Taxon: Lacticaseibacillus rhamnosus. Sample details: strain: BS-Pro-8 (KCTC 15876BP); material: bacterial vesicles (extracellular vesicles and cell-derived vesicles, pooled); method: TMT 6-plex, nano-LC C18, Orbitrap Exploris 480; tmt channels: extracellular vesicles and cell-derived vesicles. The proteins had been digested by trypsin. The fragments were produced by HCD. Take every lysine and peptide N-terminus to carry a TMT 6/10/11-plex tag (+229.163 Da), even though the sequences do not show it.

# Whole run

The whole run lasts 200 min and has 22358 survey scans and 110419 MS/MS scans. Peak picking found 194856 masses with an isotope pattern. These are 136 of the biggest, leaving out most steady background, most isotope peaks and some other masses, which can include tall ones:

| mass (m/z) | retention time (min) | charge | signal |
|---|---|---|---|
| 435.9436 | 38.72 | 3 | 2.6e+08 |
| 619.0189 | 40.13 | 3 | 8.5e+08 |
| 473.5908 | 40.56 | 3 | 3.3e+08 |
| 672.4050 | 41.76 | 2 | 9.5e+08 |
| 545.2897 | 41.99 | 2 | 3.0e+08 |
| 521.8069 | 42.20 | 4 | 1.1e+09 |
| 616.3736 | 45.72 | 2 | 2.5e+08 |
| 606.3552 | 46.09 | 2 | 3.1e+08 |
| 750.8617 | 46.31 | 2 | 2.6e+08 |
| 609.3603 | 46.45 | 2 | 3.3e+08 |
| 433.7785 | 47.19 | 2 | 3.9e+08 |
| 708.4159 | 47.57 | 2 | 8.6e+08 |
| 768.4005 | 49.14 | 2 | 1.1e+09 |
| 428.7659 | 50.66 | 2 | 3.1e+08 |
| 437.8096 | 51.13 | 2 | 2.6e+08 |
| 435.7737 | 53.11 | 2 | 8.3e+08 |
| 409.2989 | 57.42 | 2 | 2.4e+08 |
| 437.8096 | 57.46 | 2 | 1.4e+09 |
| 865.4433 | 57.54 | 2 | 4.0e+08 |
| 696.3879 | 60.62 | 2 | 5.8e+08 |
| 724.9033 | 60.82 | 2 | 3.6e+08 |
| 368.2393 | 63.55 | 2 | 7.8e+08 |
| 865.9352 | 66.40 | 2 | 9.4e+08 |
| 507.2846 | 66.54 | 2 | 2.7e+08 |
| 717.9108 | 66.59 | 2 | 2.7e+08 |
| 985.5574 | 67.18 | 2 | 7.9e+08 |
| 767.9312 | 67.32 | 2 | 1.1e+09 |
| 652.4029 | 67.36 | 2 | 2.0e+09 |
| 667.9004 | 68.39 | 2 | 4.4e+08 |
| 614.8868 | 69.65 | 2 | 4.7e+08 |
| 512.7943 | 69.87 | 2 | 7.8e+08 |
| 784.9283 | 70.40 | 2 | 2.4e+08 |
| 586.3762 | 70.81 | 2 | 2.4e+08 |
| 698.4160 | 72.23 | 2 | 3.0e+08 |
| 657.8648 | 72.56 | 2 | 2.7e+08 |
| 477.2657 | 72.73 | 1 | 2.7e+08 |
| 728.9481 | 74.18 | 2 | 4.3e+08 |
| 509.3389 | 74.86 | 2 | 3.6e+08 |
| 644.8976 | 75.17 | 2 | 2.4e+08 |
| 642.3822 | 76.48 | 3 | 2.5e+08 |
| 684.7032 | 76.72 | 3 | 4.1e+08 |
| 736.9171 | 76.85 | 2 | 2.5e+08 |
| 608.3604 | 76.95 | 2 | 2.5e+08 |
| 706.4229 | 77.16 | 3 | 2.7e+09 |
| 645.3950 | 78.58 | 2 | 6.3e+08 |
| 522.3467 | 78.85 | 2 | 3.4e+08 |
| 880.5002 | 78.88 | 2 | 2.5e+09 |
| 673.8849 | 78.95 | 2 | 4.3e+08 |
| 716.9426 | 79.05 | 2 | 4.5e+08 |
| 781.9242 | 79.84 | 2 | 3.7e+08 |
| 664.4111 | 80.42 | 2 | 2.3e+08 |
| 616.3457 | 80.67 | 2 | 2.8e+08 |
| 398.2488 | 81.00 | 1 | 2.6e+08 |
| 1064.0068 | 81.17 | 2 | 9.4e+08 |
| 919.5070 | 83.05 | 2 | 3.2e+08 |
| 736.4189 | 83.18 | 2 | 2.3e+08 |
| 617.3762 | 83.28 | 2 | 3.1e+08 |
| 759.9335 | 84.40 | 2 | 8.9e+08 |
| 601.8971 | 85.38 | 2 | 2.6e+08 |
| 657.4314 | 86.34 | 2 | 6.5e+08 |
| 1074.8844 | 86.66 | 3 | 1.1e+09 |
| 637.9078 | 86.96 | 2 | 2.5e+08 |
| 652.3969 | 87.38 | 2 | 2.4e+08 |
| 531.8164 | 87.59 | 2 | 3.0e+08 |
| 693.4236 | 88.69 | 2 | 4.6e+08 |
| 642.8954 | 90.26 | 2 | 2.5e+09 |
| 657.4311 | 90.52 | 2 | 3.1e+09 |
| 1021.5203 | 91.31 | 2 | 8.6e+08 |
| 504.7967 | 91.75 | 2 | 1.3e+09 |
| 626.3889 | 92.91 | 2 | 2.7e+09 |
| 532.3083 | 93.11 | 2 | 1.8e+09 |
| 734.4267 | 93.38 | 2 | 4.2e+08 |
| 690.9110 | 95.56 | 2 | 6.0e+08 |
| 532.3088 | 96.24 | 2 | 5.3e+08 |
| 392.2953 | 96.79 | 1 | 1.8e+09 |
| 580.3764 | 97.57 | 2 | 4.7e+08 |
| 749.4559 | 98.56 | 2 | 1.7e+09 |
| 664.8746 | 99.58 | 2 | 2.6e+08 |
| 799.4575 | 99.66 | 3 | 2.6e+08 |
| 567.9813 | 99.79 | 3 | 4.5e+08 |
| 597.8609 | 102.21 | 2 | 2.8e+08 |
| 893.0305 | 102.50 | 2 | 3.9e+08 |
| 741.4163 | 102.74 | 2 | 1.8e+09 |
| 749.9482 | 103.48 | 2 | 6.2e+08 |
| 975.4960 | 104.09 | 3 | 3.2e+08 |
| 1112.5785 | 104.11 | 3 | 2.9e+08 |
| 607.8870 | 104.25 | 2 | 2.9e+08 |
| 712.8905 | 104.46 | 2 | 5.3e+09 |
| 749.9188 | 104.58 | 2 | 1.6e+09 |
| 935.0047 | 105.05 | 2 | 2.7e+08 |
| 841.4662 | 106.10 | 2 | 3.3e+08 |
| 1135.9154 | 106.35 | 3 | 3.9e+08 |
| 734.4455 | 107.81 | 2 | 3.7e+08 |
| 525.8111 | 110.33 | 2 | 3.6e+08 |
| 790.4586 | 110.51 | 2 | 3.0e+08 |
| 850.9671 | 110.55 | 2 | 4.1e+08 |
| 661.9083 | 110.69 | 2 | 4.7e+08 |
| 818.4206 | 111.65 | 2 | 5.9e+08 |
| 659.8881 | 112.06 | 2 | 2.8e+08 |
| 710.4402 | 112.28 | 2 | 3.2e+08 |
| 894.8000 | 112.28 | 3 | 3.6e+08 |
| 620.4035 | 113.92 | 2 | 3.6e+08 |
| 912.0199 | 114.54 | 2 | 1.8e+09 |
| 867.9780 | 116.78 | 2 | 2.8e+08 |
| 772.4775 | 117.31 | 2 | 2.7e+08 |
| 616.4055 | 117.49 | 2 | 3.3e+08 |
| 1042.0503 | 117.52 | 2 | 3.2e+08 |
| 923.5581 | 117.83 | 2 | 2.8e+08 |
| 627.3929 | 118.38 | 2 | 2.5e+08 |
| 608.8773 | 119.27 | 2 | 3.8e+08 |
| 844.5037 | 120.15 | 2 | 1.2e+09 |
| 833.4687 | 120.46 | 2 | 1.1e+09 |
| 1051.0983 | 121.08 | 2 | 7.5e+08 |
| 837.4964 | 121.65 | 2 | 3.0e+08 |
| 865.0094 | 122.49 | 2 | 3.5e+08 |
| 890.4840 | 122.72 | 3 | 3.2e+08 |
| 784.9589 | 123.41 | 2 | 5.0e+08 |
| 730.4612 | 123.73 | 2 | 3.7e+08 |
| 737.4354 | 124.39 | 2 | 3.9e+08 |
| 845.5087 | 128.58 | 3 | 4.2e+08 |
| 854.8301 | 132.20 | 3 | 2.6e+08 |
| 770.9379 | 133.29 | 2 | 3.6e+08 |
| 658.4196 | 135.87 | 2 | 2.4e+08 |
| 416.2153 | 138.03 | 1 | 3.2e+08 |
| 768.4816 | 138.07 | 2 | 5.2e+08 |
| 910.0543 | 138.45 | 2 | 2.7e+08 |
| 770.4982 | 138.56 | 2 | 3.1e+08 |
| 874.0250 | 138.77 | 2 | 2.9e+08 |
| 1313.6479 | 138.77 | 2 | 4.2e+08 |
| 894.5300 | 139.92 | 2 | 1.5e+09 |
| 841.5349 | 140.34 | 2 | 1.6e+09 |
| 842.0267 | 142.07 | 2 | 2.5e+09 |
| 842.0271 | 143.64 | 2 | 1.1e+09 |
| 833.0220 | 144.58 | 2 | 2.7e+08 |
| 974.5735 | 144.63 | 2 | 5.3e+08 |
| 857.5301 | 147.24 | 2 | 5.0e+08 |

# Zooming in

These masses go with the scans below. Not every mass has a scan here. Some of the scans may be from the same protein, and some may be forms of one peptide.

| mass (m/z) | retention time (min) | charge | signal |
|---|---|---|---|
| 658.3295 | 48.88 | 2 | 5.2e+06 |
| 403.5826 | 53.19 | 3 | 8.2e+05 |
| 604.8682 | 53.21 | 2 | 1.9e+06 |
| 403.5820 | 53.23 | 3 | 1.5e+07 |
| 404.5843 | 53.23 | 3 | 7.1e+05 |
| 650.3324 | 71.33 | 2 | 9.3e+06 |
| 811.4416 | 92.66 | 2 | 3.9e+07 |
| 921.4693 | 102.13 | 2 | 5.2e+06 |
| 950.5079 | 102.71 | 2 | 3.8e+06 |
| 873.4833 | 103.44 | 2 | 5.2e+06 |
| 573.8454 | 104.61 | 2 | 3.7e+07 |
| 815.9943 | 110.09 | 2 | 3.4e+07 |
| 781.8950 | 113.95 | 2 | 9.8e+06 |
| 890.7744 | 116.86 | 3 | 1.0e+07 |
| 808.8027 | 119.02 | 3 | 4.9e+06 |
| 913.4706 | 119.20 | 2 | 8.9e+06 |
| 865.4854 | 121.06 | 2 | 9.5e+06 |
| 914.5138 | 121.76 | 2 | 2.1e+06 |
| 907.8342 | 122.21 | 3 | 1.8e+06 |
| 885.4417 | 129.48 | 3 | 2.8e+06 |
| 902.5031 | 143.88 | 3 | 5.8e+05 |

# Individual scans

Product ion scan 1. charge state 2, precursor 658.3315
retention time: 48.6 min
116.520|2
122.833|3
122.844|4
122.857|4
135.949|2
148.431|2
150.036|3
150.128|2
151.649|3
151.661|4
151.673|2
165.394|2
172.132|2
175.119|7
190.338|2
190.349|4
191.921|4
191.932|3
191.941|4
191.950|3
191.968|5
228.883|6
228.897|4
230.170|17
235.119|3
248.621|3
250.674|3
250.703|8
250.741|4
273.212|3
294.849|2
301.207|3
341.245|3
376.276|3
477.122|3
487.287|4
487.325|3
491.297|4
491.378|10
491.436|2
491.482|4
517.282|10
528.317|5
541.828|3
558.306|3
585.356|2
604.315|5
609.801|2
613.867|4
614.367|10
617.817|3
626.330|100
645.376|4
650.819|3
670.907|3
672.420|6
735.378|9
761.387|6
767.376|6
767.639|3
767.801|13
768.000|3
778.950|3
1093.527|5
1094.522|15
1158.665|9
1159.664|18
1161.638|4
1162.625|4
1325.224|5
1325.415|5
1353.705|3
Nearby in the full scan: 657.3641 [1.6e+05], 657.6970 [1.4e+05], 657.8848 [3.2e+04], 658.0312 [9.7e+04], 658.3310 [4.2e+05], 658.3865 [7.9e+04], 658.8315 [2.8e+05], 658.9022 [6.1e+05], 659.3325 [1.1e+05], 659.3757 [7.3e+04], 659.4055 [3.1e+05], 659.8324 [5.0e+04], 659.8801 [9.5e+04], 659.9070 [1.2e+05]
Leading candidate: ATDSYLNM[Oxidation]R (90%)
Source protein: biotin carboxylase (BWR10_10080, A0AAC9LY25)
Annotation:
y1	175.12
cleaved tag	230.17
a1	273.21
b1	301.21
b3	517.28
b4	604.32
precursor-CH4SO++	626.33
y6-CH4SO	735.38
b5	767.38

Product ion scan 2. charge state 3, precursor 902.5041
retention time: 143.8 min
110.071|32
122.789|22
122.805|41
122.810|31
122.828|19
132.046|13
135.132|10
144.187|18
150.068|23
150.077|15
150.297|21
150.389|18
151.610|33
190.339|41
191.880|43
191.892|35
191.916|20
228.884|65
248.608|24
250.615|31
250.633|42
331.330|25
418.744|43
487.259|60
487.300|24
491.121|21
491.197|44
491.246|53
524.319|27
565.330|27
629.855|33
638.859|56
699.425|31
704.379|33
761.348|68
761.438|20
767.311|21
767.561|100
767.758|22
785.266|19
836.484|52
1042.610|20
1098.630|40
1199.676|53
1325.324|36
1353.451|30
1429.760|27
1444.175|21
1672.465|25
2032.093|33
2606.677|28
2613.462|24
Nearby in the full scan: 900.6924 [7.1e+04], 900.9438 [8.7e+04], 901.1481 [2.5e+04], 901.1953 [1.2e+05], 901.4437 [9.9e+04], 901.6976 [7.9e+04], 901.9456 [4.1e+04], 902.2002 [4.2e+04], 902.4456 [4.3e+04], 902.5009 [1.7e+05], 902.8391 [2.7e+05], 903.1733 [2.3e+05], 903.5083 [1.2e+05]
Leading candidate: IQVEHPITEMVTGVDLVQAQLR (90%)
Source protein: biotin carboxylase (BWR10_10080, A0AAC9LY25)
Annotation:
imm(H)	110.07
b5++	418.74
y4	487.30
b8-H2O++	565.33
b9-H2O++	629.86
b9++	638.86
b4	699.43
b10++	704.38
b5	836.48
y10	1098.63
y11	1199.68

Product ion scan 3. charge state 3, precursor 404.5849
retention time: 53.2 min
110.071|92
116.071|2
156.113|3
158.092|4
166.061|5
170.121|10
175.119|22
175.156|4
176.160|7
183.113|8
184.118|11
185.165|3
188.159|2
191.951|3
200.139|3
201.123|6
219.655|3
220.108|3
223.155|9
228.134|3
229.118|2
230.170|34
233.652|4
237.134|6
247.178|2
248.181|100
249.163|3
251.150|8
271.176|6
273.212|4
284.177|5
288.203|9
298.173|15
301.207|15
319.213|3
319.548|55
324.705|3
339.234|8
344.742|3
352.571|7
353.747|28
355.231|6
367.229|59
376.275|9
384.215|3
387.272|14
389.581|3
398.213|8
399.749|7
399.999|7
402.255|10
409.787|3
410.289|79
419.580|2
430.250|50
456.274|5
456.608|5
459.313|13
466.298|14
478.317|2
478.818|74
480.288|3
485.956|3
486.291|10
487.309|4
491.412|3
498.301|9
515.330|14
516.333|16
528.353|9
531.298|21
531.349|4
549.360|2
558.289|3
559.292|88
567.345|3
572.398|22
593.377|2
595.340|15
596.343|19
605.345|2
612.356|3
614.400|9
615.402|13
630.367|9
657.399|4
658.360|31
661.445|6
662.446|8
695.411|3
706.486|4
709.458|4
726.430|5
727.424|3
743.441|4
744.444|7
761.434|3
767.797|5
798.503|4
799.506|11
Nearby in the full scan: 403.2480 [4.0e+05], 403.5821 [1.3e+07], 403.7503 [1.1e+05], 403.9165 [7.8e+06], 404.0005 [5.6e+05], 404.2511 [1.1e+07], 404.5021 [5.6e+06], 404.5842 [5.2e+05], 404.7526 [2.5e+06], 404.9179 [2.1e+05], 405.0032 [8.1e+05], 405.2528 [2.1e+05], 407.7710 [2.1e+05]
Leading candidate: HVEVQVLR at M+3 (99%)
Source protein: biotin carboxylase (BWR10_10080, A0AAC9LY25)
Annotation:
imm(H)	110.07
y1-NH3	158.09
y1	175.12
b1++	184.12
cleaved tag	230.17
b2++	233.65
y2-NH3	271.18
y2	288.20
b3++	298.17
a1	339.23
b1	367.23
y3	387.27
b2	466.30
y4-NH3	498.30
y4	515.33
y4 M+1	516.33
a3	567.35
b3	595.34
b3 M+1	596.34
y5	614.40
y5 M+1	615.40
y6	743.44
y6 M+1	744.44

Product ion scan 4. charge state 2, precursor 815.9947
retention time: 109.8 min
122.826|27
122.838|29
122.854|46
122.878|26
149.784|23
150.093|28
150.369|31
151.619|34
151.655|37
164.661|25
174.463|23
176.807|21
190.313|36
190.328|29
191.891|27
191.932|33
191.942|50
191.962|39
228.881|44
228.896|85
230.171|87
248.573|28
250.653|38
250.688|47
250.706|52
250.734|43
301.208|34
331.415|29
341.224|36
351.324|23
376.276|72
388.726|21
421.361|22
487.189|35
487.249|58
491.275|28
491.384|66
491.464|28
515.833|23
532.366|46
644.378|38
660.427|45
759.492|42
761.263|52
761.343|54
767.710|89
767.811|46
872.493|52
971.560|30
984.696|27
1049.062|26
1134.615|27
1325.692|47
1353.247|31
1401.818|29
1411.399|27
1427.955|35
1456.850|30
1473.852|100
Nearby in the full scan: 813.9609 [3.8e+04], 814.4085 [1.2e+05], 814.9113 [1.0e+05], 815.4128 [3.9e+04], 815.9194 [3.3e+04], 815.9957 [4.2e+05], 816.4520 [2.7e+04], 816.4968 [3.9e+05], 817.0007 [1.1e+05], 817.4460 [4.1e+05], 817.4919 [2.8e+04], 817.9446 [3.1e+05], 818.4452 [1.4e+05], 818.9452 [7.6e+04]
Leading candidate: ALTELDVQGVK (99%)
Source protein: biotin carboxylase (BWR10_10080, A0AAC9LY25)
Annotation:
cleaved tag	230.17
b1	301.21
y1	376.28
y3	532.37
b4	644.38
y4	660.43
y5	759.49
b6	872.49
b7	971.56

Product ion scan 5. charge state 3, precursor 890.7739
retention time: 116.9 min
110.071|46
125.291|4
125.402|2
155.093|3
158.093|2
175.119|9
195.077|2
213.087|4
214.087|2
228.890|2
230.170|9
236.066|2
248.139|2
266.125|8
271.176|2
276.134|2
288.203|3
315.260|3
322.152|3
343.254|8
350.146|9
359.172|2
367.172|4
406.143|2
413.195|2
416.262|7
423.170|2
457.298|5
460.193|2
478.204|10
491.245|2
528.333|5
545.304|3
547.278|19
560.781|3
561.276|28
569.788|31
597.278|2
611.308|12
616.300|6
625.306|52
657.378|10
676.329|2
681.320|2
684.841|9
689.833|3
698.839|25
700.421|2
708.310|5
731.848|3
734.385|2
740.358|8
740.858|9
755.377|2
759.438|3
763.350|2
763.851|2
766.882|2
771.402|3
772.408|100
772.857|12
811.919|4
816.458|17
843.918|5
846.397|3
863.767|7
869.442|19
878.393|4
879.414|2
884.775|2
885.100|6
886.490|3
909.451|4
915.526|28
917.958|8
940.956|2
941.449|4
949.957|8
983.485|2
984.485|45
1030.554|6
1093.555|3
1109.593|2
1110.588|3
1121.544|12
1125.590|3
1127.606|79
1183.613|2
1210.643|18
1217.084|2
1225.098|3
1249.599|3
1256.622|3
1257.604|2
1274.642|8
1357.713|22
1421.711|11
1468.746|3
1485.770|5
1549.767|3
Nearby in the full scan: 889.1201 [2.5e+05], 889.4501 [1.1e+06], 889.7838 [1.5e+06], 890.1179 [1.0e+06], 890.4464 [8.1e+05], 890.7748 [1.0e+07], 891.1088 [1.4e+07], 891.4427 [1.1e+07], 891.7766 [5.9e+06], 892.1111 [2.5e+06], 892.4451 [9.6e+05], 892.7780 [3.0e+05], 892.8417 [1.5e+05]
Leading candidate: LNAEDPDHQFM[Oxidation]PDVGTLEQLR (99%)
Source protein: biotin carboxylase (BWR10_10080, A0AAC9LY25)
Annotation:
imm(H)	110.07
y1-NH3	158.09
y1	175.12
internal DP	213.09
cleaved tag	230.17
internal QF-CO	248.14
internal HQ	266.13
y2-NH3	271.18
internal QF	276.13
y2	288.20
a1	315.26
b1	343.25
internal PDH	350.15
internal HQF	413.20
y3	416.26
internal QFM[Oxidation]	423.17
b2	457.30
internal PDHQ	478.20
b3	528.33
y4	545.30
b8++	561.28
b9-H2O++	616.30
b9++	625.31
b4	657.38
b10-H2O++	689.83
b10++	698.84
b5-NH3	755.38
y6	759.44
b11-H2O++	763.35
b11-NH3++	763.85
y13-NH3++	766.88
b5	772.41
y14-CH4SO++	811.92
y7	816.46
y14++	843.92
precursor-CH4SO+++	869.44
b13++	878.39
precursor-H2O+++	884.78
precursor-NH3+++	885.10
y8	915.53
y16-CH4SO++	917.96
y16-H2O++	940.96
y16-NH3++	941.45
y16++	949.96
b7	984.49
y9	1030.55
a8	1093.56
y10-H2O	1109.59
y10-NH3	1110.59
b8	1121.54
y10	1127.61
y11-CH4SO	1210.64
b9	1249.60
y11-H2O	1256.62
y11-NH3	1257.60
y11	1274.64
y12-CH4SO	1357.71
y12	1421.71
y13-CH4SO	1485.77
y13	1549.77

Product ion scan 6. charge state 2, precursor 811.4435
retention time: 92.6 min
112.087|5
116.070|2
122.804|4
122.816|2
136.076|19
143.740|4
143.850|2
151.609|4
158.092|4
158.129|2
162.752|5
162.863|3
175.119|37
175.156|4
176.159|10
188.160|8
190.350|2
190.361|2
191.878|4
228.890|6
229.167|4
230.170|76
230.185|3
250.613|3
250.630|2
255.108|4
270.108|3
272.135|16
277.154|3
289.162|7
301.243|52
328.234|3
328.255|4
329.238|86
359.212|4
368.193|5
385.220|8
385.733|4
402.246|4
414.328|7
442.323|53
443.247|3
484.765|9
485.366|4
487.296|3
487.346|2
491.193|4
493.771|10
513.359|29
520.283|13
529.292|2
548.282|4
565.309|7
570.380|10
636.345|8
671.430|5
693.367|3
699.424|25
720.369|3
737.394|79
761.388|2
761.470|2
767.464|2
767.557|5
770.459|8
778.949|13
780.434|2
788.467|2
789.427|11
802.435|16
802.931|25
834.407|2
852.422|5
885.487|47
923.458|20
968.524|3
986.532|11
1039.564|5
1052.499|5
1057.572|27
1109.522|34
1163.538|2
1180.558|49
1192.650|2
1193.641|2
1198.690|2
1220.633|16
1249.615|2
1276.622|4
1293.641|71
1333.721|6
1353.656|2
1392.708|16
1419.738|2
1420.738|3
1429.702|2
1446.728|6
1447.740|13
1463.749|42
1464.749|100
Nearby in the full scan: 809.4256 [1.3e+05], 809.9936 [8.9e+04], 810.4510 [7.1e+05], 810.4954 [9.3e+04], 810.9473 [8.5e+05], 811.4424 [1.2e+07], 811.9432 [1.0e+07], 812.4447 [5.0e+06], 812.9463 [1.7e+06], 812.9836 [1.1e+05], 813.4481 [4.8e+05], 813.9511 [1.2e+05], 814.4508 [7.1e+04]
Leading candidate: VLAGEADTAYLNR (99%)
Source protein: biotin carboxylase (BWR10_10080, A0AAC9LY25)
Annotation:
imm(R-NH3)	112.09
imm(Y)	136.08
y1-NH3	158.09
y1	175.12
cleaved tag	230.17
y2-NH3	272.14
internal YL	277.15
y2	289.16
a1	301.24
b1	329.24
y3-NH3	385.22
y3	402.25
a2	414.33
b2	442.32
a3	485.37
b3	513.36
y4-NH3	548.28
y4	565.31
b4	570.38
y5	636.35
a5	671.43
b5	699.42
y6-NH3	720.37
y6	737.39
b6	770.46
precursor-H2O++	802.44
precursor-NH3++	802.93
y7-H2O	834.41
y7	852.42
b7	885.49
y8	923.46
b8-H2O	968.52
b8	986.53
b9-H2O	1039.56
y9	1052.50
b9	1057.57
y10	1109.52
y11-NH3	1163.54
y11	1180.56
b10	1220.63
y12-NH3	1276.62
y12	1293.64
b11	1333.72

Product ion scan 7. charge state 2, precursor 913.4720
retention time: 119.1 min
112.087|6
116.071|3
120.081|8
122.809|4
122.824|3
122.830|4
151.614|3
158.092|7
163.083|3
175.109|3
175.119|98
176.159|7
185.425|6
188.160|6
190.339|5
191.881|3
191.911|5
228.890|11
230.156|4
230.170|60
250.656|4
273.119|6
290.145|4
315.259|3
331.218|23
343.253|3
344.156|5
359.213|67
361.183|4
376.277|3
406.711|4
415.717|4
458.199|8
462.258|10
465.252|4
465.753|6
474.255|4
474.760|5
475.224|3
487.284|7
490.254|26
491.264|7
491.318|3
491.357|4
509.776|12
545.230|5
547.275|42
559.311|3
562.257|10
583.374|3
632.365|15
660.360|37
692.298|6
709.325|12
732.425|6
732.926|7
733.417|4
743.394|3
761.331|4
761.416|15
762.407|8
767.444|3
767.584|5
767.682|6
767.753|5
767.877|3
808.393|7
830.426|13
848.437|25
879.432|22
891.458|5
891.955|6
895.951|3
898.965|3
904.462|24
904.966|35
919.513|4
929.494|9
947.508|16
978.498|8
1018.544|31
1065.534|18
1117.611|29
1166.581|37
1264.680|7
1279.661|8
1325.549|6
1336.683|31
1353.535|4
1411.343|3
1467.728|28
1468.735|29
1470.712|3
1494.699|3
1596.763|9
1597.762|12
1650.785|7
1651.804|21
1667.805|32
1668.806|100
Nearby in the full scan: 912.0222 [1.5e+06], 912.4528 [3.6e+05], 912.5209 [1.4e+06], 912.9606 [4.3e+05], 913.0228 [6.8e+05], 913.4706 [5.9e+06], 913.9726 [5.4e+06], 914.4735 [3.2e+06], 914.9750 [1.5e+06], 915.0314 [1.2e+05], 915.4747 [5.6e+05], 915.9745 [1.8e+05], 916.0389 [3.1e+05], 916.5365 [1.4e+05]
Leading candidate: EMGITSVAVFSNADR (99%)
Source protein: biotin carboxylase (BWR10_10080, A0AAC9LY25)
Annotation:
imm(R-NH3)	112.09
imm(F)	120.08
y1-NH3	158.09
y1	175.12
cleaved tag	230.17
y2-NH3	273.12
y2	290.15
a1	331.22
y3-NH3	344.16
b1	359.21
y3	361.18
y4-NH3	458.20
a2	462.26
y4	475.22
b2	490.25
y5-NH3	545.23
b3	547.28
y5	562.26
a4	632.37
b4	660.36
y6-NH3	692.30
y6	709.33
b5-H2O	743.39
y7	808.39
b6-H2O	830.43
b6	848.44
y8	879.43
precursor-H2O++	904.46
precursor-H2O++ M+1	904.97
a7	919.51
b7-H2O	929.49
b7	947.51
y9	978.50
b8	1018.54
y10	1065.53
b9	1117.61
y11	1166.58
b10	1264.68
y12	1279.66
y13	1336.68
y14	1467.73
y14 M+1	1468.74
b14	1651.80

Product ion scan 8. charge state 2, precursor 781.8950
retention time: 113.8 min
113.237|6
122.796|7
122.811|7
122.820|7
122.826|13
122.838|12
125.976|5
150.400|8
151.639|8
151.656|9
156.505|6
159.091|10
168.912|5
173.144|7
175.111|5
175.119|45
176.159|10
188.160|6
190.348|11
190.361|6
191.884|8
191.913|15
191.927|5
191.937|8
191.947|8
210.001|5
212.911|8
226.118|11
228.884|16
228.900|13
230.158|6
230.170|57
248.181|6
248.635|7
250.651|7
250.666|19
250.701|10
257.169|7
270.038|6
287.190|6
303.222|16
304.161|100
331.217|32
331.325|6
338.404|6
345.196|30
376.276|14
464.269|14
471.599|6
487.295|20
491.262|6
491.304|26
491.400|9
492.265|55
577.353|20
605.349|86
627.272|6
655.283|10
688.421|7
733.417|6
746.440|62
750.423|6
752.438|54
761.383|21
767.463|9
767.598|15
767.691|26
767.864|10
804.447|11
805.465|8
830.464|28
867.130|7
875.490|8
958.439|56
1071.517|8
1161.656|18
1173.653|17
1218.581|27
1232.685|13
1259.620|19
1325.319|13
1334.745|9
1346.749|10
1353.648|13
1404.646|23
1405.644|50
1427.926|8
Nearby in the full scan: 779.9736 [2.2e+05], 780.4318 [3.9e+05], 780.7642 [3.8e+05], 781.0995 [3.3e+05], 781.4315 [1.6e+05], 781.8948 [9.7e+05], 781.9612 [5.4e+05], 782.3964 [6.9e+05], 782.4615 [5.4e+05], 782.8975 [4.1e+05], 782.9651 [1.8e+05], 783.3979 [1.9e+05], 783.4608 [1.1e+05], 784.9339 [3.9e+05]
Leading candidate: DFLPQWQDER (99%)
Source protein: biotin carboxylase (BWR10_10080, A0AAC9LY25)
Annotation:
imm(W)	159.09
y1	175.12
cleaved tag	230.17
y2	304.16
b1	345.20
a2	464.27
b2	492.27
a3	577.35
b3	605.35
internal PQWQD	655.28
b5	830.46
y7	958.44
y8	1071.52
y9	1218.58
b8	1259.62

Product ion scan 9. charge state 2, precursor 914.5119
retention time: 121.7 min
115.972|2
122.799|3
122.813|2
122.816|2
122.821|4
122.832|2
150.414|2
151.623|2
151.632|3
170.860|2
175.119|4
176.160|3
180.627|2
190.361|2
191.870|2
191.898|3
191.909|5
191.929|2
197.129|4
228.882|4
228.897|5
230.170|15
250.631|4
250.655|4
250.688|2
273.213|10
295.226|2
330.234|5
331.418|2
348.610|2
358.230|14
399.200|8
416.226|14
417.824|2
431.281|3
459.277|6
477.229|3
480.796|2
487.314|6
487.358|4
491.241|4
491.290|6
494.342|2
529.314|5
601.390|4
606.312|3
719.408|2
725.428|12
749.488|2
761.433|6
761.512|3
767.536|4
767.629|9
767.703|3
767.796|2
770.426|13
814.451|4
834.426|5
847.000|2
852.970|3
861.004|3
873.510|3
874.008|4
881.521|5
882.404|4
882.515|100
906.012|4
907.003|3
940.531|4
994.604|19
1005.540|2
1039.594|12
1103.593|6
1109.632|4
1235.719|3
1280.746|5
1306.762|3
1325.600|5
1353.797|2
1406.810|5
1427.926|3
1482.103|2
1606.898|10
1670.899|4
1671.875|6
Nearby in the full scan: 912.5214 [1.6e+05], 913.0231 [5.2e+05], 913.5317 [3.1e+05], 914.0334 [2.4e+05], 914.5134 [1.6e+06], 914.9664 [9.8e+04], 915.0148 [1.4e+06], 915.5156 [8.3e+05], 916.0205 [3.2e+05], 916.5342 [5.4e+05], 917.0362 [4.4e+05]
Leading candidate: QTM[Oxidation]IDIGVPVIPGSR (99%)
Source protein: biotin carboxylase (BWR10_10080, A0AAC9LY25)
Annotation:
y1	175.12
cleaved tag	230.17
a1	330.23
b1	358.23
y4-NH3	399.20
y4	416.23
a2	431.28
b2	459.28
y5	529.31
b3	606.31
y7	725.43
b5-CH4SO	770.43
b5	834.43
y9	881.52
precursor-CH4SO++	882.52
b7-CH4SO	940.53
y10	994.60
b8-CH4SO	1039.59
b8	1103.59
y11	1109.63
b10-CH4SO	1235.72
y14-CH4SO	1406.81

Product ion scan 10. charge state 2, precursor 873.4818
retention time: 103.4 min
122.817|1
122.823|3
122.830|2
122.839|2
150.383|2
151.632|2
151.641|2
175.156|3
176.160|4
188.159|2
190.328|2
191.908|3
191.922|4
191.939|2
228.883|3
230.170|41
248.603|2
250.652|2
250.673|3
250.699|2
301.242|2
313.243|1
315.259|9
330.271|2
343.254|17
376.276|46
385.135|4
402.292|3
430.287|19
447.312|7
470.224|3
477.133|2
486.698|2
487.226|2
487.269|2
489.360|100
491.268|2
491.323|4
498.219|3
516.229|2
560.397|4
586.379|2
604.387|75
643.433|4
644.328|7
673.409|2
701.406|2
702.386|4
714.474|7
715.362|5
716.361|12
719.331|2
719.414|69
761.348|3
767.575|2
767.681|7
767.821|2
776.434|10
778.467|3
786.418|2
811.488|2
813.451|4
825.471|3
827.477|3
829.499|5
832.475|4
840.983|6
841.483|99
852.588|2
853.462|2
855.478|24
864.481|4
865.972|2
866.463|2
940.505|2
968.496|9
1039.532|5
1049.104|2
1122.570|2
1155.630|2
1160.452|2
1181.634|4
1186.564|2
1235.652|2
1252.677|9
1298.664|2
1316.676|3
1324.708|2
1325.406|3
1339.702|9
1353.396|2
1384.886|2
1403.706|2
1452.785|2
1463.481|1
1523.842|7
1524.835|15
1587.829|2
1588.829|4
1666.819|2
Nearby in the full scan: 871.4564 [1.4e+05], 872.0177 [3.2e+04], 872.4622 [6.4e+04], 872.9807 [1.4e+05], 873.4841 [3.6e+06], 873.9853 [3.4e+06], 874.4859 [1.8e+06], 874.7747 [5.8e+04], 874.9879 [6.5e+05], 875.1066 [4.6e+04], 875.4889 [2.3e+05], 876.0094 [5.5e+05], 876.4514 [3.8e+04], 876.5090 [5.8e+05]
Leading candidate: ISPYYDAM[Oxidation]IAK (99%)
Source protein: biotin carboxylase (BWR10_10080, A0AAC9LY25)
Annotation:
cleaved tag	230.17
a1	315.26
b1	343.25
y1	376.28
a2	402.29
b2	430.29
y2	447.31
y3	560.40
y4-CH4SO	643.43
y5-CH4SO	714.47
y5	778.47
a5	825.47
y6-CH4SO	829.50
precursor-CH4SO++	841.48
b5	853.46
precursor-H2O++	864.48
b6	968.50
b7	1039.53
b8-CH4SO	1122.57
y8-CH4SO	1155.63
b8	1186.56
b9-CH4SO	1235.65
y9-CH4SO	1252.68
y9-H2O	1298.66
y9	1316.68
y10-CH4SO	1339.70
y10	1403.71

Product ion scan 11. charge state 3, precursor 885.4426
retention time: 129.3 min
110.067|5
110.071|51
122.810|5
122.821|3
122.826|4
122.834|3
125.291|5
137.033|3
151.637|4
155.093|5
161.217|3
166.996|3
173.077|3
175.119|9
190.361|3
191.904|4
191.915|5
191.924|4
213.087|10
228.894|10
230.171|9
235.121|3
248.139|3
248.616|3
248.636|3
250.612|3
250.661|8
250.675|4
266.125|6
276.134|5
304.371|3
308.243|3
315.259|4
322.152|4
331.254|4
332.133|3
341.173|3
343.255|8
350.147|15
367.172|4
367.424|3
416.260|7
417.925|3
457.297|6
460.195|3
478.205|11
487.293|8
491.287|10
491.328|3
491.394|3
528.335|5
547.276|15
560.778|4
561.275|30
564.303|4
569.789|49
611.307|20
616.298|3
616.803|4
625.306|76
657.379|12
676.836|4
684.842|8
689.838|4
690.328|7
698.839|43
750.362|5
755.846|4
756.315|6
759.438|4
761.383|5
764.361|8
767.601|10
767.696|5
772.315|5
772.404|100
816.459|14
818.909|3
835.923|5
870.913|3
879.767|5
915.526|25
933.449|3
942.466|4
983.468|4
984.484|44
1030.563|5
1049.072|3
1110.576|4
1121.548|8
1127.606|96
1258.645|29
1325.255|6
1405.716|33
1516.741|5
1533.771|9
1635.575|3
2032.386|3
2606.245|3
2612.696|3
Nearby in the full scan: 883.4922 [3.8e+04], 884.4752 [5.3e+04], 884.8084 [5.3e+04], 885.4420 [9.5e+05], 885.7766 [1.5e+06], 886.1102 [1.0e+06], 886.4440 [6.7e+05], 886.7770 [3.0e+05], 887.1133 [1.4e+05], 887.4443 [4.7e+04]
Against scan 5, this peptide measures about 15.99 Da lighter. Recurring here: that scan's b10++, y1, y3, y6, y7, y8, y9 and y10. Moved by the same mass, divided by the ion's charge: that scan's y11 to 1258.65, y12 to 1405.72, y13 to 1533.77, y14++ to 835.92.
Leading candidate: LNAEDPDHQFMPDVGTLEQLR (99%)
Source protein: biotin carboxylase (BWR10_10080, A0AAC9LY25)
Annotation:
imm(H)	110.07
y1	175.12
internal DP	213.09
cleaved tag	230.17
internal QF-CO	248.14
internal HQ	266.13
internal QF	276.13
a1	315.26
b1	343.26
internal PDH	350.15
y3	416.26
b2	457.30
internal PDHQ	478.21
b3	528.34
b8++	561.28
y10++	564.30
b9-H2O++	616.30
b9-H2O++ M+1	616.80
b9++	625.31
b4	657.38
b10-H2O++	689.84
b10-NH3++	690.33
b10++	698.84
b11-NH3++	755.85
internal PDHQFM	756.32
y6	759.44
b11++	764.36
b5	772.40
y7	816.46
y14++	835.92
precursor-NH3+++	879.77
y8	915.53
y16-NH3++	933.45
b7	984.48
y9	1030.56
y10-NH3	1110.58
b8	1121.55
y10	1127.61
y11	1258.65
y12	1405.72
y13-NH3	1516.74
y13	1533.77

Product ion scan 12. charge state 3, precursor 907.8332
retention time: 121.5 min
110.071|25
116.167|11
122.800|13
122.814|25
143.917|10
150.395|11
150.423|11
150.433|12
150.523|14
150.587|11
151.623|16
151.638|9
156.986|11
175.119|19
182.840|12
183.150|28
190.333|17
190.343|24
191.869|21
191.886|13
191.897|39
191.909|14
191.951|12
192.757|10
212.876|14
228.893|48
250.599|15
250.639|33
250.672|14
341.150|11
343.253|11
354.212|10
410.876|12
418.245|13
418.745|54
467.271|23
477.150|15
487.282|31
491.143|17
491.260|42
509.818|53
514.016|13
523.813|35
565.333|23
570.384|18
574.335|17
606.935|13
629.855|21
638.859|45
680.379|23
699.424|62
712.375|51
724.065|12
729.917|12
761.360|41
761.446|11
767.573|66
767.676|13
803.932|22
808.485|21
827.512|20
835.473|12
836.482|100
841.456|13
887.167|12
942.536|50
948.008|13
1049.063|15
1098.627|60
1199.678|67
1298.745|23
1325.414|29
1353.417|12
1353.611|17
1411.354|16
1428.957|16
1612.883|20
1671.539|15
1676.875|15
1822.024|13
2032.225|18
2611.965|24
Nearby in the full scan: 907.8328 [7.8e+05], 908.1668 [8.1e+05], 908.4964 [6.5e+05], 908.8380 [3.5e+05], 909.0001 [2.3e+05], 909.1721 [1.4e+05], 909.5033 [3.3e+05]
Compared with scan 2, this peptide measures about 15.99 Da heavier. Shared peaks include that scan's b4, b5, b5++, b9++, y10 and y11. Shifted by that mass, divided by the ion's charge: that scan's b10++ to 712.38.
Leading candidate: IQVEHPITEM[Oxidation]VTGVDLVQAQLR (99%)
Source protein: biotin carboxylase (BWR10_10080, A0AAC9LY25)
Annotation:
imm(H)	110.07
y1	175.12
b1	343.25
b5++	418.75
b6++	467.27
b7++	523.81
b8-H2O++	565.33
b3	570.38
b8++	574.34
b9-H2O++	629.86
b9++	638.86
b4	699.42
b10++	712.38
a5	808.49
y7	827.51
b5	836.48
y8	942.54
y10	1098.63
y11	1199.68
y12	1298.75

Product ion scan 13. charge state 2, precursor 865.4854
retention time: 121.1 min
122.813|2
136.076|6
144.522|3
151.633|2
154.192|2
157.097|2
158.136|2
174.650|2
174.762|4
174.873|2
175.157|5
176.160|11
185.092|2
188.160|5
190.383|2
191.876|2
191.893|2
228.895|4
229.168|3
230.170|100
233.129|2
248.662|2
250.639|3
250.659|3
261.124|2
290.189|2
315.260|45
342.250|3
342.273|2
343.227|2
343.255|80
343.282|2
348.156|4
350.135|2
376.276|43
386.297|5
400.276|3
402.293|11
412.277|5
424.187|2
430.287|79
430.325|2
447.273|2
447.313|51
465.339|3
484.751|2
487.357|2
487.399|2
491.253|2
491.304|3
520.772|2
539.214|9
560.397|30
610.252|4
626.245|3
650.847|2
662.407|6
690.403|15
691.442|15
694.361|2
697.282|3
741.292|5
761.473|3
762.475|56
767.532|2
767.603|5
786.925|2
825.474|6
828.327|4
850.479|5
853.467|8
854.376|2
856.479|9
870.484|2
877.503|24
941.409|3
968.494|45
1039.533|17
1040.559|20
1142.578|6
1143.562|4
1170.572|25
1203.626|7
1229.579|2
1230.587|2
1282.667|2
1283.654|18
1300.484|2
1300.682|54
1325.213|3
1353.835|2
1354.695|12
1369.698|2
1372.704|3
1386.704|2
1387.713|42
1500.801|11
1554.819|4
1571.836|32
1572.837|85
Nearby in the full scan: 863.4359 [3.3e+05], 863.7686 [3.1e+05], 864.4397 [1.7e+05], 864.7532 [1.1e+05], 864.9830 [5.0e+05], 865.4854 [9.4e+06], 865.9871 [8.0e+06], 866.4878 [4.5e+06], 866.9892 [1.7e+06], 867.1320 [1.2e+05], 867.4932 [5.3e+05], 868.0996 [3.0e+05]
Against scan 10, this peptide measures about 15.99 Da lighter. The peaks in common include scan 10's b1, b2, b5, b6, b7, y1, y2 and y3. Moved by the same mass: scan 10's b8 to 1170.57, y5 to 762.48, y9 to 1300.68, y10 to 1387.71.
Leading candidate: ISPYYDAMIAK (99%)
Source protein: biotin carboxylase (BWR10_10080, A0AAC9LY25)
Annotation:
imm(Y)	136.08
internal SP-CO	157.10
internal SP	185.09
cleaved tag	230.17
internal PY-CO	233.13
internal PY	261.12
a1	315.26
b1	343.26
internal SPY	348.16
internal YDA	350.14
y1	376.28
a2	402.29
b2-H2O	412.28
internal PYY	424.19
b2	430.29
y2	447.31
internal PYYD	539.21
y3	560.40
internal PYYDA	610.25
y9++	650.85
a4	662.41
b4	690.40
y4	691.44
y10++	694.36
internal PYYDAM	741.29
y5	762.48
a5	825.47
b5	853.47
precursor-H2O++	856.48
y6	877.50
b6	968.49
b7	1039.53
y7	1040.56
a8	1142.58
b8	1170.57
y8	1203.63
y9-H2O	1282.67
b9	1283.65
y9	1300.68
b10	1354.70
y10-H2O	1369.70
y10	1387.71

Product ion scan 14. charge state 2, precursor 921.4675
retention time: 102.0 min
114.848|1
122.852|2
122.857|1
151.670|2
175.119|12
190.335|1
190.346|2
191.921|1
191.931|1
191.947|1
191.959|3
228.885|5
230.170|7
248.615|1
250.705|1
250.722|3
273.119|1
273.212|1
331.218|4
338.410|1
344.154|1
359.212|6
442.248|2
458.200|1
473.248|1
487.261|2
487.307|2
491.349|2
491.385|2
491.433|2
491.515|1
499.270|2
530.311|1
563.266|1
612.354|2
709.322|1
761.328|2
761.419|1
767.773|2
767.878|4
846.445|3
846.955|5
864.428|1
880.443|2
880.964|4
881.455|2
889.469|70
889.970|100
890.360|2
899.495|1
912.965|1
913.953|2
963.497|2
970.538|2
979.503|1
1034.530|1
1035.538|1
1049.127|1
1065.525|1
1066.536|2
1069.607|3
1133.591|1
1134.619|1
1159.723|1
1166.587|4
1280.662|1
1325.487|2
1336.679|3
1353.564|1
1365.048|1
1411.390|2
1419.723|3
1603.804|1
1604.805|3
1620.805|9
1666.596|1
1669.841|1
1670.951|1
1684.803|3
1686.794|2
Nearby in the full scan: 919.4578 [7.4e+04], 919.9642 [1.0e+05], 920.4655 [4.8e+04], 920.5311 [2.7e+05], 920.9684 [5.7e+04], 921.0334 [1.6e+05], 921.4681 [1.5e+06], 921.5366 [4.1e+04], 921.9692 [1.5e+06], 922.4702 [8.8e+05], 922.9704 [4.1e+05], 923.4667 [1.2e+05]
Relative to scan 7, this peptide measures about 15.99 Da heavier. Shared peaks include scan 7's b1, y1, y6, y10 and y13. Shifted by that mass: scan 7's b3 to 563.27, b6 to 864.43, b7 to 963.50, b8 to 1034.53, b9 to 1133.59.
Leading candidate: EM[Oxidation]GITSVAVFSNADR (90%)
Source protein: biotin carboxylase (BWR10_10080, A0AAC9LY25)
Annotation:
y1	175.12
cleaved tag	230.17
y2-NH3	273.12
a1	331.22
y3-NH3	344.15
b1	359.21
b2-CH4SO	442.25
y4-NH3	458.20
b3-CH4SO	499.27
b3	563.27
b4-CH4SO	612.35
y6	709.32
b6	864.43
b7-CH4SO	899.50
b7	963.50
b8-CH4SO	970.54
b8	1034.53
b8 M+1	1035.54
y10	1065.53
b9-CH4SO	1069.61
b9	1133.59
b10	1280.66
y13	1336.68
y14-CH4SO	1419.72
b14-CH4SO	1603.80

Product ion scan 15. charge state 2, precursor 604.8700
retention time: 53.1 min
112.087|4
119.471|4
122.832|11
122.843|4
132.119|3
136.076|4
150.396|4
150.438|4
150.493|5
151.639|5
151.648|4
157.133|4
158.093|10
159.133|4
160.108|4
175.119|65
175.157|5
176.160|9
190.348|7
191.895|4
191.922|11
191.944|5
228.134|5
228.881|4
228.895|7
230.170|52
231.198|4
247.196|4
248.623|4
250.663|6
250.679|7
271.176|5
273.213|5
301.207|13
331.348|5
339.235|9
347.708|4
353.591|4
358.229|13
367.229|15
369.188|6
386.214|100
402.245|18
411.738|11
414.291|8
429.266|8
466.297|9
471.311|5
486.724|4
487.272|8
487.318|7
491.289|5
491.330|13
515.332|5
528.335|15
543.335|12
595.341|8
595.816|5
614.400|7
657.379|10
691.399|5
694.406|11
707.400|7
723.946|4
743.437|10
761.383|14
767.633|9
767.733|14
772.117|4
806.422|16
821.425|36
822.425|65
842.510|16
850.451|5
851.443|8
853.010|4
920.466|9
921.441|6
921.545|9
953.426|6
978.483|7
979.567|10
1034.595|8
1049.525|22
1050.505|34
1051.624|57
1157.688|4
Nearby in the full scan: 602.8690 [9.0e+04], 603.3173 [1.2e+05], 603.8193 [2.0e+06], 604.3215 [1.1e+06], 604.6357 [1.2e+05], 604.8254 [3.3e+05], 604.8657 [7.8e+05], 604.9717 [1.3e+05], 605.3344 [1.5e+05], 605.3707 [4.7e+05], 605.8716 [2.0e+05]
Leading candidate: HVEVQVLR (99%)
Source protein: biotin carboxylase (BWR10_10080, A0AAC9LY25)
Annotation:
imm(R-NH3)	112.09
y1-NH3	158.09
y1	175.12
cleaved tag	230.17
y2-NH3	271.18
a1	339.24
b4++	347.71
b1	367.23
b5++	411.74
b2	466.30
y4	515.33
b3	595.34
y5	614.40
b4	694.41
y6	743.44
y7	842.51
b6	921.55

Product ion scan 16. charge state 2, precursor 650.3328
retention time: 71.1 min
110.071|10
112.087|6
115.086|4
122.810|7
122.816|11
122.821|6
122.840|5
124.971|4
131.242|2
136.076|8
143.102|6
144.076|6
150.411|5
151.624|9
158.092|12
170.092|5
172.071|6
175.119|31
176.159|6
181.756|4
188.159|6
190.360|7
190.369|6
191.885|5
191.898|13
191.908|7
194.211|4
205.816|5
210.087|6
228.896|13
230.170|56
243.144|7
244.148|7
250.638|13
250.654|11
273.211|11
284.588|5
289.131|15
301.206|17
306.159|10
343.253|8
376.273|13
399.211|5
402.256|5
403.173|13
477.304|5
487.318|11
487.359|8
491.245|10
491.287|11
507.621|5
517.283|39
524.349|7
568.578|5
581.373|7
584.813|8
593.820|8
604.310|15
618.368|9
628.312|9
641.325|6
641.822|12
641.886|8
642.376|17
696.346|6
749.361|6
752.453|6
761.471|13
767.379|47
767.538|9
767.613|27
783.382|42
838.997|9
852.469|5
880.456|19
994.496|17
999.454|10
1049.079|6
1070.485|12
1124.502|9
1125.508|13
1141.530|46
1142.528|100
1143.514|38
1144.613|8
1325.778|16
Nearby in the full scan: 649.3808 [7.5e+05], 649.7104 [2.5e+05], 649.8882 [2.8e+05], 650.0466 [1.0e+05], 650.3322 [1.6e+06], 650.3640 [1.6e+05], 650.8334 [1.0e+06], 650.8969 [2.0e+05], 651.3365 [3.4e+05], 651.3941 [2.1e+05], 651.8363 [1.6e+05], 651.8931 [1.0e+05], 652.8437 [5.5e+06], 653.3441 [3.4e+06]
Compared with scan 1, the neutral mass is about 16.00 Da lighter. Recurring here: scan 1's b1, b3, b4, b5 and y1.
Leading candidate: ATDSYLNMR (99%)
Source protein: biotin carboxylase (BWR10_10080, A0AAC9LY25)
Annotation:
imm(R-NH3)	112.09
imm(Y)	136.08
y1-NH3	158.09
y1	175.12
cleaved tag	230.17
a1	273.21
y2-NH3	289.13
b1	301.21
y2	306.16
b2	402.26
y3-NH3	403.17
b3	517.28
b4	604.31
precursor-H2O++	641.33
precursor-NH3++	641.82
y5	696.35
b5-H2O	749.36
b5	767.38
y6	783.38
a6	852.47
b6	880.46
b7	994.50
y8	999.45

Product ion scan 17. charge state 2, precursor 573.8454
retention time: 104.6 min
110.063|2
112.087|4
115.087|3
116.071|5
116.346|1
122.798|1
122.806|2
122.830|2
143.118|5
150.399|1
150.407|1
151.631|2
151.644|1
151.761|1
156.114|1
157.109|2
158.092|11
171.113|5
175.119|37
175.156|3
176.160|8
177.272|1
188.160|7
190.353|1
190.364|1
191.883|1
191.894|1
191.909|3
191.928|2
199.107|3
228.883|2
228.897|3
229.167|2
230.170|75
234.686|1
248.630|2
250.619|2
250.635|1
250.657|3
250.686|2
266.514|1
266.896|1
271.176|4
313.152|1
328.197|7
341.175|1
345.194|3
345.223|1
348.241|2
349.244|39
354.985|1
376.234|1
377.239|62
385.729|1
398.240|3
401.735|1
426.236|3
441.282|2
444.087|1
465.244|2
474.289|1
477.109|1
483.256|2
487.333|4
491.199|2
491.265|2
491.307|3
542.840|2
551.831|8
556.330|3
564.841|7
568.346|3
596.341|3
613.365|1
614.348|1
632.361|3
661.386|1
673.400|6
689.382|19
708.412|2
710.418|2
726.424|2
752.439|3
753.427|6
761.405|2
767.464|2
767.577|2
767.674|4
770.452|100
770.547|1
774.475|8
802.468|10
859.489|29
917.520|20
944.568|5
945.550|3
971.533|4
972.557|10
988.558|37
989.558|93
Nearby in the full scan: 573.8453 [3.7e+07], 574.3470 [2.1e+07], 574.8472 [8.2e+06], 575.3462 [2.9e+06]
Leading candidate: FPTGGLGLR (99%)
Source protein: biotin carboxylase (BWR10_10080, A0AAC9LY25)
Annotation:
imm(R-NH3)	112.09
internal GL-CO	143.12
y1-H2O	157.11
y1-NH3	158.09
internal GL	171.11
y1	175.12
internal PT	199.11
cleaved tag	230.17
y2-NH3	271.18
internal PTGG	313.15
y3-NH3	328.20
y3	345.22
a1	349.24
b1	377.24
y8++	385.73
internal PTGGL	426.24
y4-NH3	441.28
b2	474.29
internal PTGGLG	483.26
precursor-H2O++	564.84
b4-H2O	614.35
b4	632.36
a5	661.39
y7	673.40
b5	689.38
y8-H2O	752.44
y8-NH3	753.43
y8	770.45
a6	774.48
b6	802.47
b7	859.49

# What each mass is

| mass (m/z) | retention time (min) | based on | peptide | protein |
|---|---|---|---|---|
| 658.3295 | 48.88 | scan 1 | ATDSYLNM[Oxidation]R | biotin carboxylase (A0AAC9LY25) |
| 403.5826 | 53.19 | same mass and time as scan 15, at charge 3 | HVEVQVLR | biotin carboxylase (A0AAC9LY25) |
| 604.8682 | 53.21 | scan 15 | HVEVQVLR | biotin carboxylase (A0AAC9LY25) |
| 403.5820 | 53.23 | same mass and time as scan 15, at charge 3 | HVEVQVLR | biotin carboxylase (A0AAC9LY25) |
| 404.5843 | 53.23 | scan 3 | HVEVQVLR at M+3 | biotin carboxylase (A0AAC9LY25) |
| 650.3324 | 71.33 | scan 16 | ATDSYLNMR | biotin carboxylase (A0AAC9LY25) |
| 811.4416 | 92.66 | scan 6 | VLAGEADTAYLNR | biotin carboxylase (A0AAC9LY25) |
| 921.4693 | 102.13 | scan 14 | EM[Oxidation]GITSVAVFSNADR | biotin carboxylase (A0AAC9LY25) |
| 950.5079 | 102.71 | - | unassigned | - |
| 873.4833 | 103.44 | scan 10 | ISPYYDAM[Oxidation]IAK | biotin carboxylase (A0AAC9LY25) |
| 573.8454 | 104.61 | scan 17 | FPTGGLGLR | biotin carboxylase (A0AAC9LY25) |
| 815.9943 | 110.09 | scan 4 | ALTELDVQGVK | biotin carboxylase (A0AAC9LY25) |
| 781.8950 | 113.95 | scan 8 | DFLPQWQDER | biotin carboxylase (A0AAC9LY25) |
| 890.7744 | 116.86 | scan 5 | LNAEDPDHQFM[Oxidation]PDVGTLEQLR | biotin carboxylase (A0AAC9LY25) |
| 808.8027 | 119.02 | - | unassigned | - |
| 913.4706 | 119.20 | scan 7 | EMGITSVAVFSNADR | biotin carboxylase (A0AAC9LY25) |
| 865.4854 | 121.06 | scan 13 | ISPYYDAMIAK | biotin carboxylase (A0AAC9LY25) |
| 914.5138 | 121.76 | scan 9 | QTM[Oxidation]IDIGVPVIPGSR | biotin carboxylase (A0AAC9LY25) |
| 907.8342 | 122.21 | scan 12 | IQVEHPITEM[Oxidation]VTGVDLVQAQLR | biotin carboxylase (A0AAC9LY25) |
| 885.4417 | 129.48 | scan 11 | LNAEDPDHQFMPDVGTLEQLR | biotin carboxylase (A0AAC9LY25) |
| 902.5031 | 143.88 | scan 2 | IQVEHPITEMVTGVDLVQAQLR | biotin carboxylase (A0AAC9LY25) |

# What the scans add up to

- Scans 1, 2, 3, 4, 5, 6, 7, 8, 9, 10, 11, 12, 13, 14, 15, 16 and 17: 11 peptides of biotin carboxylase (BWR10_10080, A0AAC9LY25). These scans cover residues 23-37, 56-64, 121-135, 207-214, 292-313, 336-365, 376-386, 404-414 and 429-451 of its 460 residues.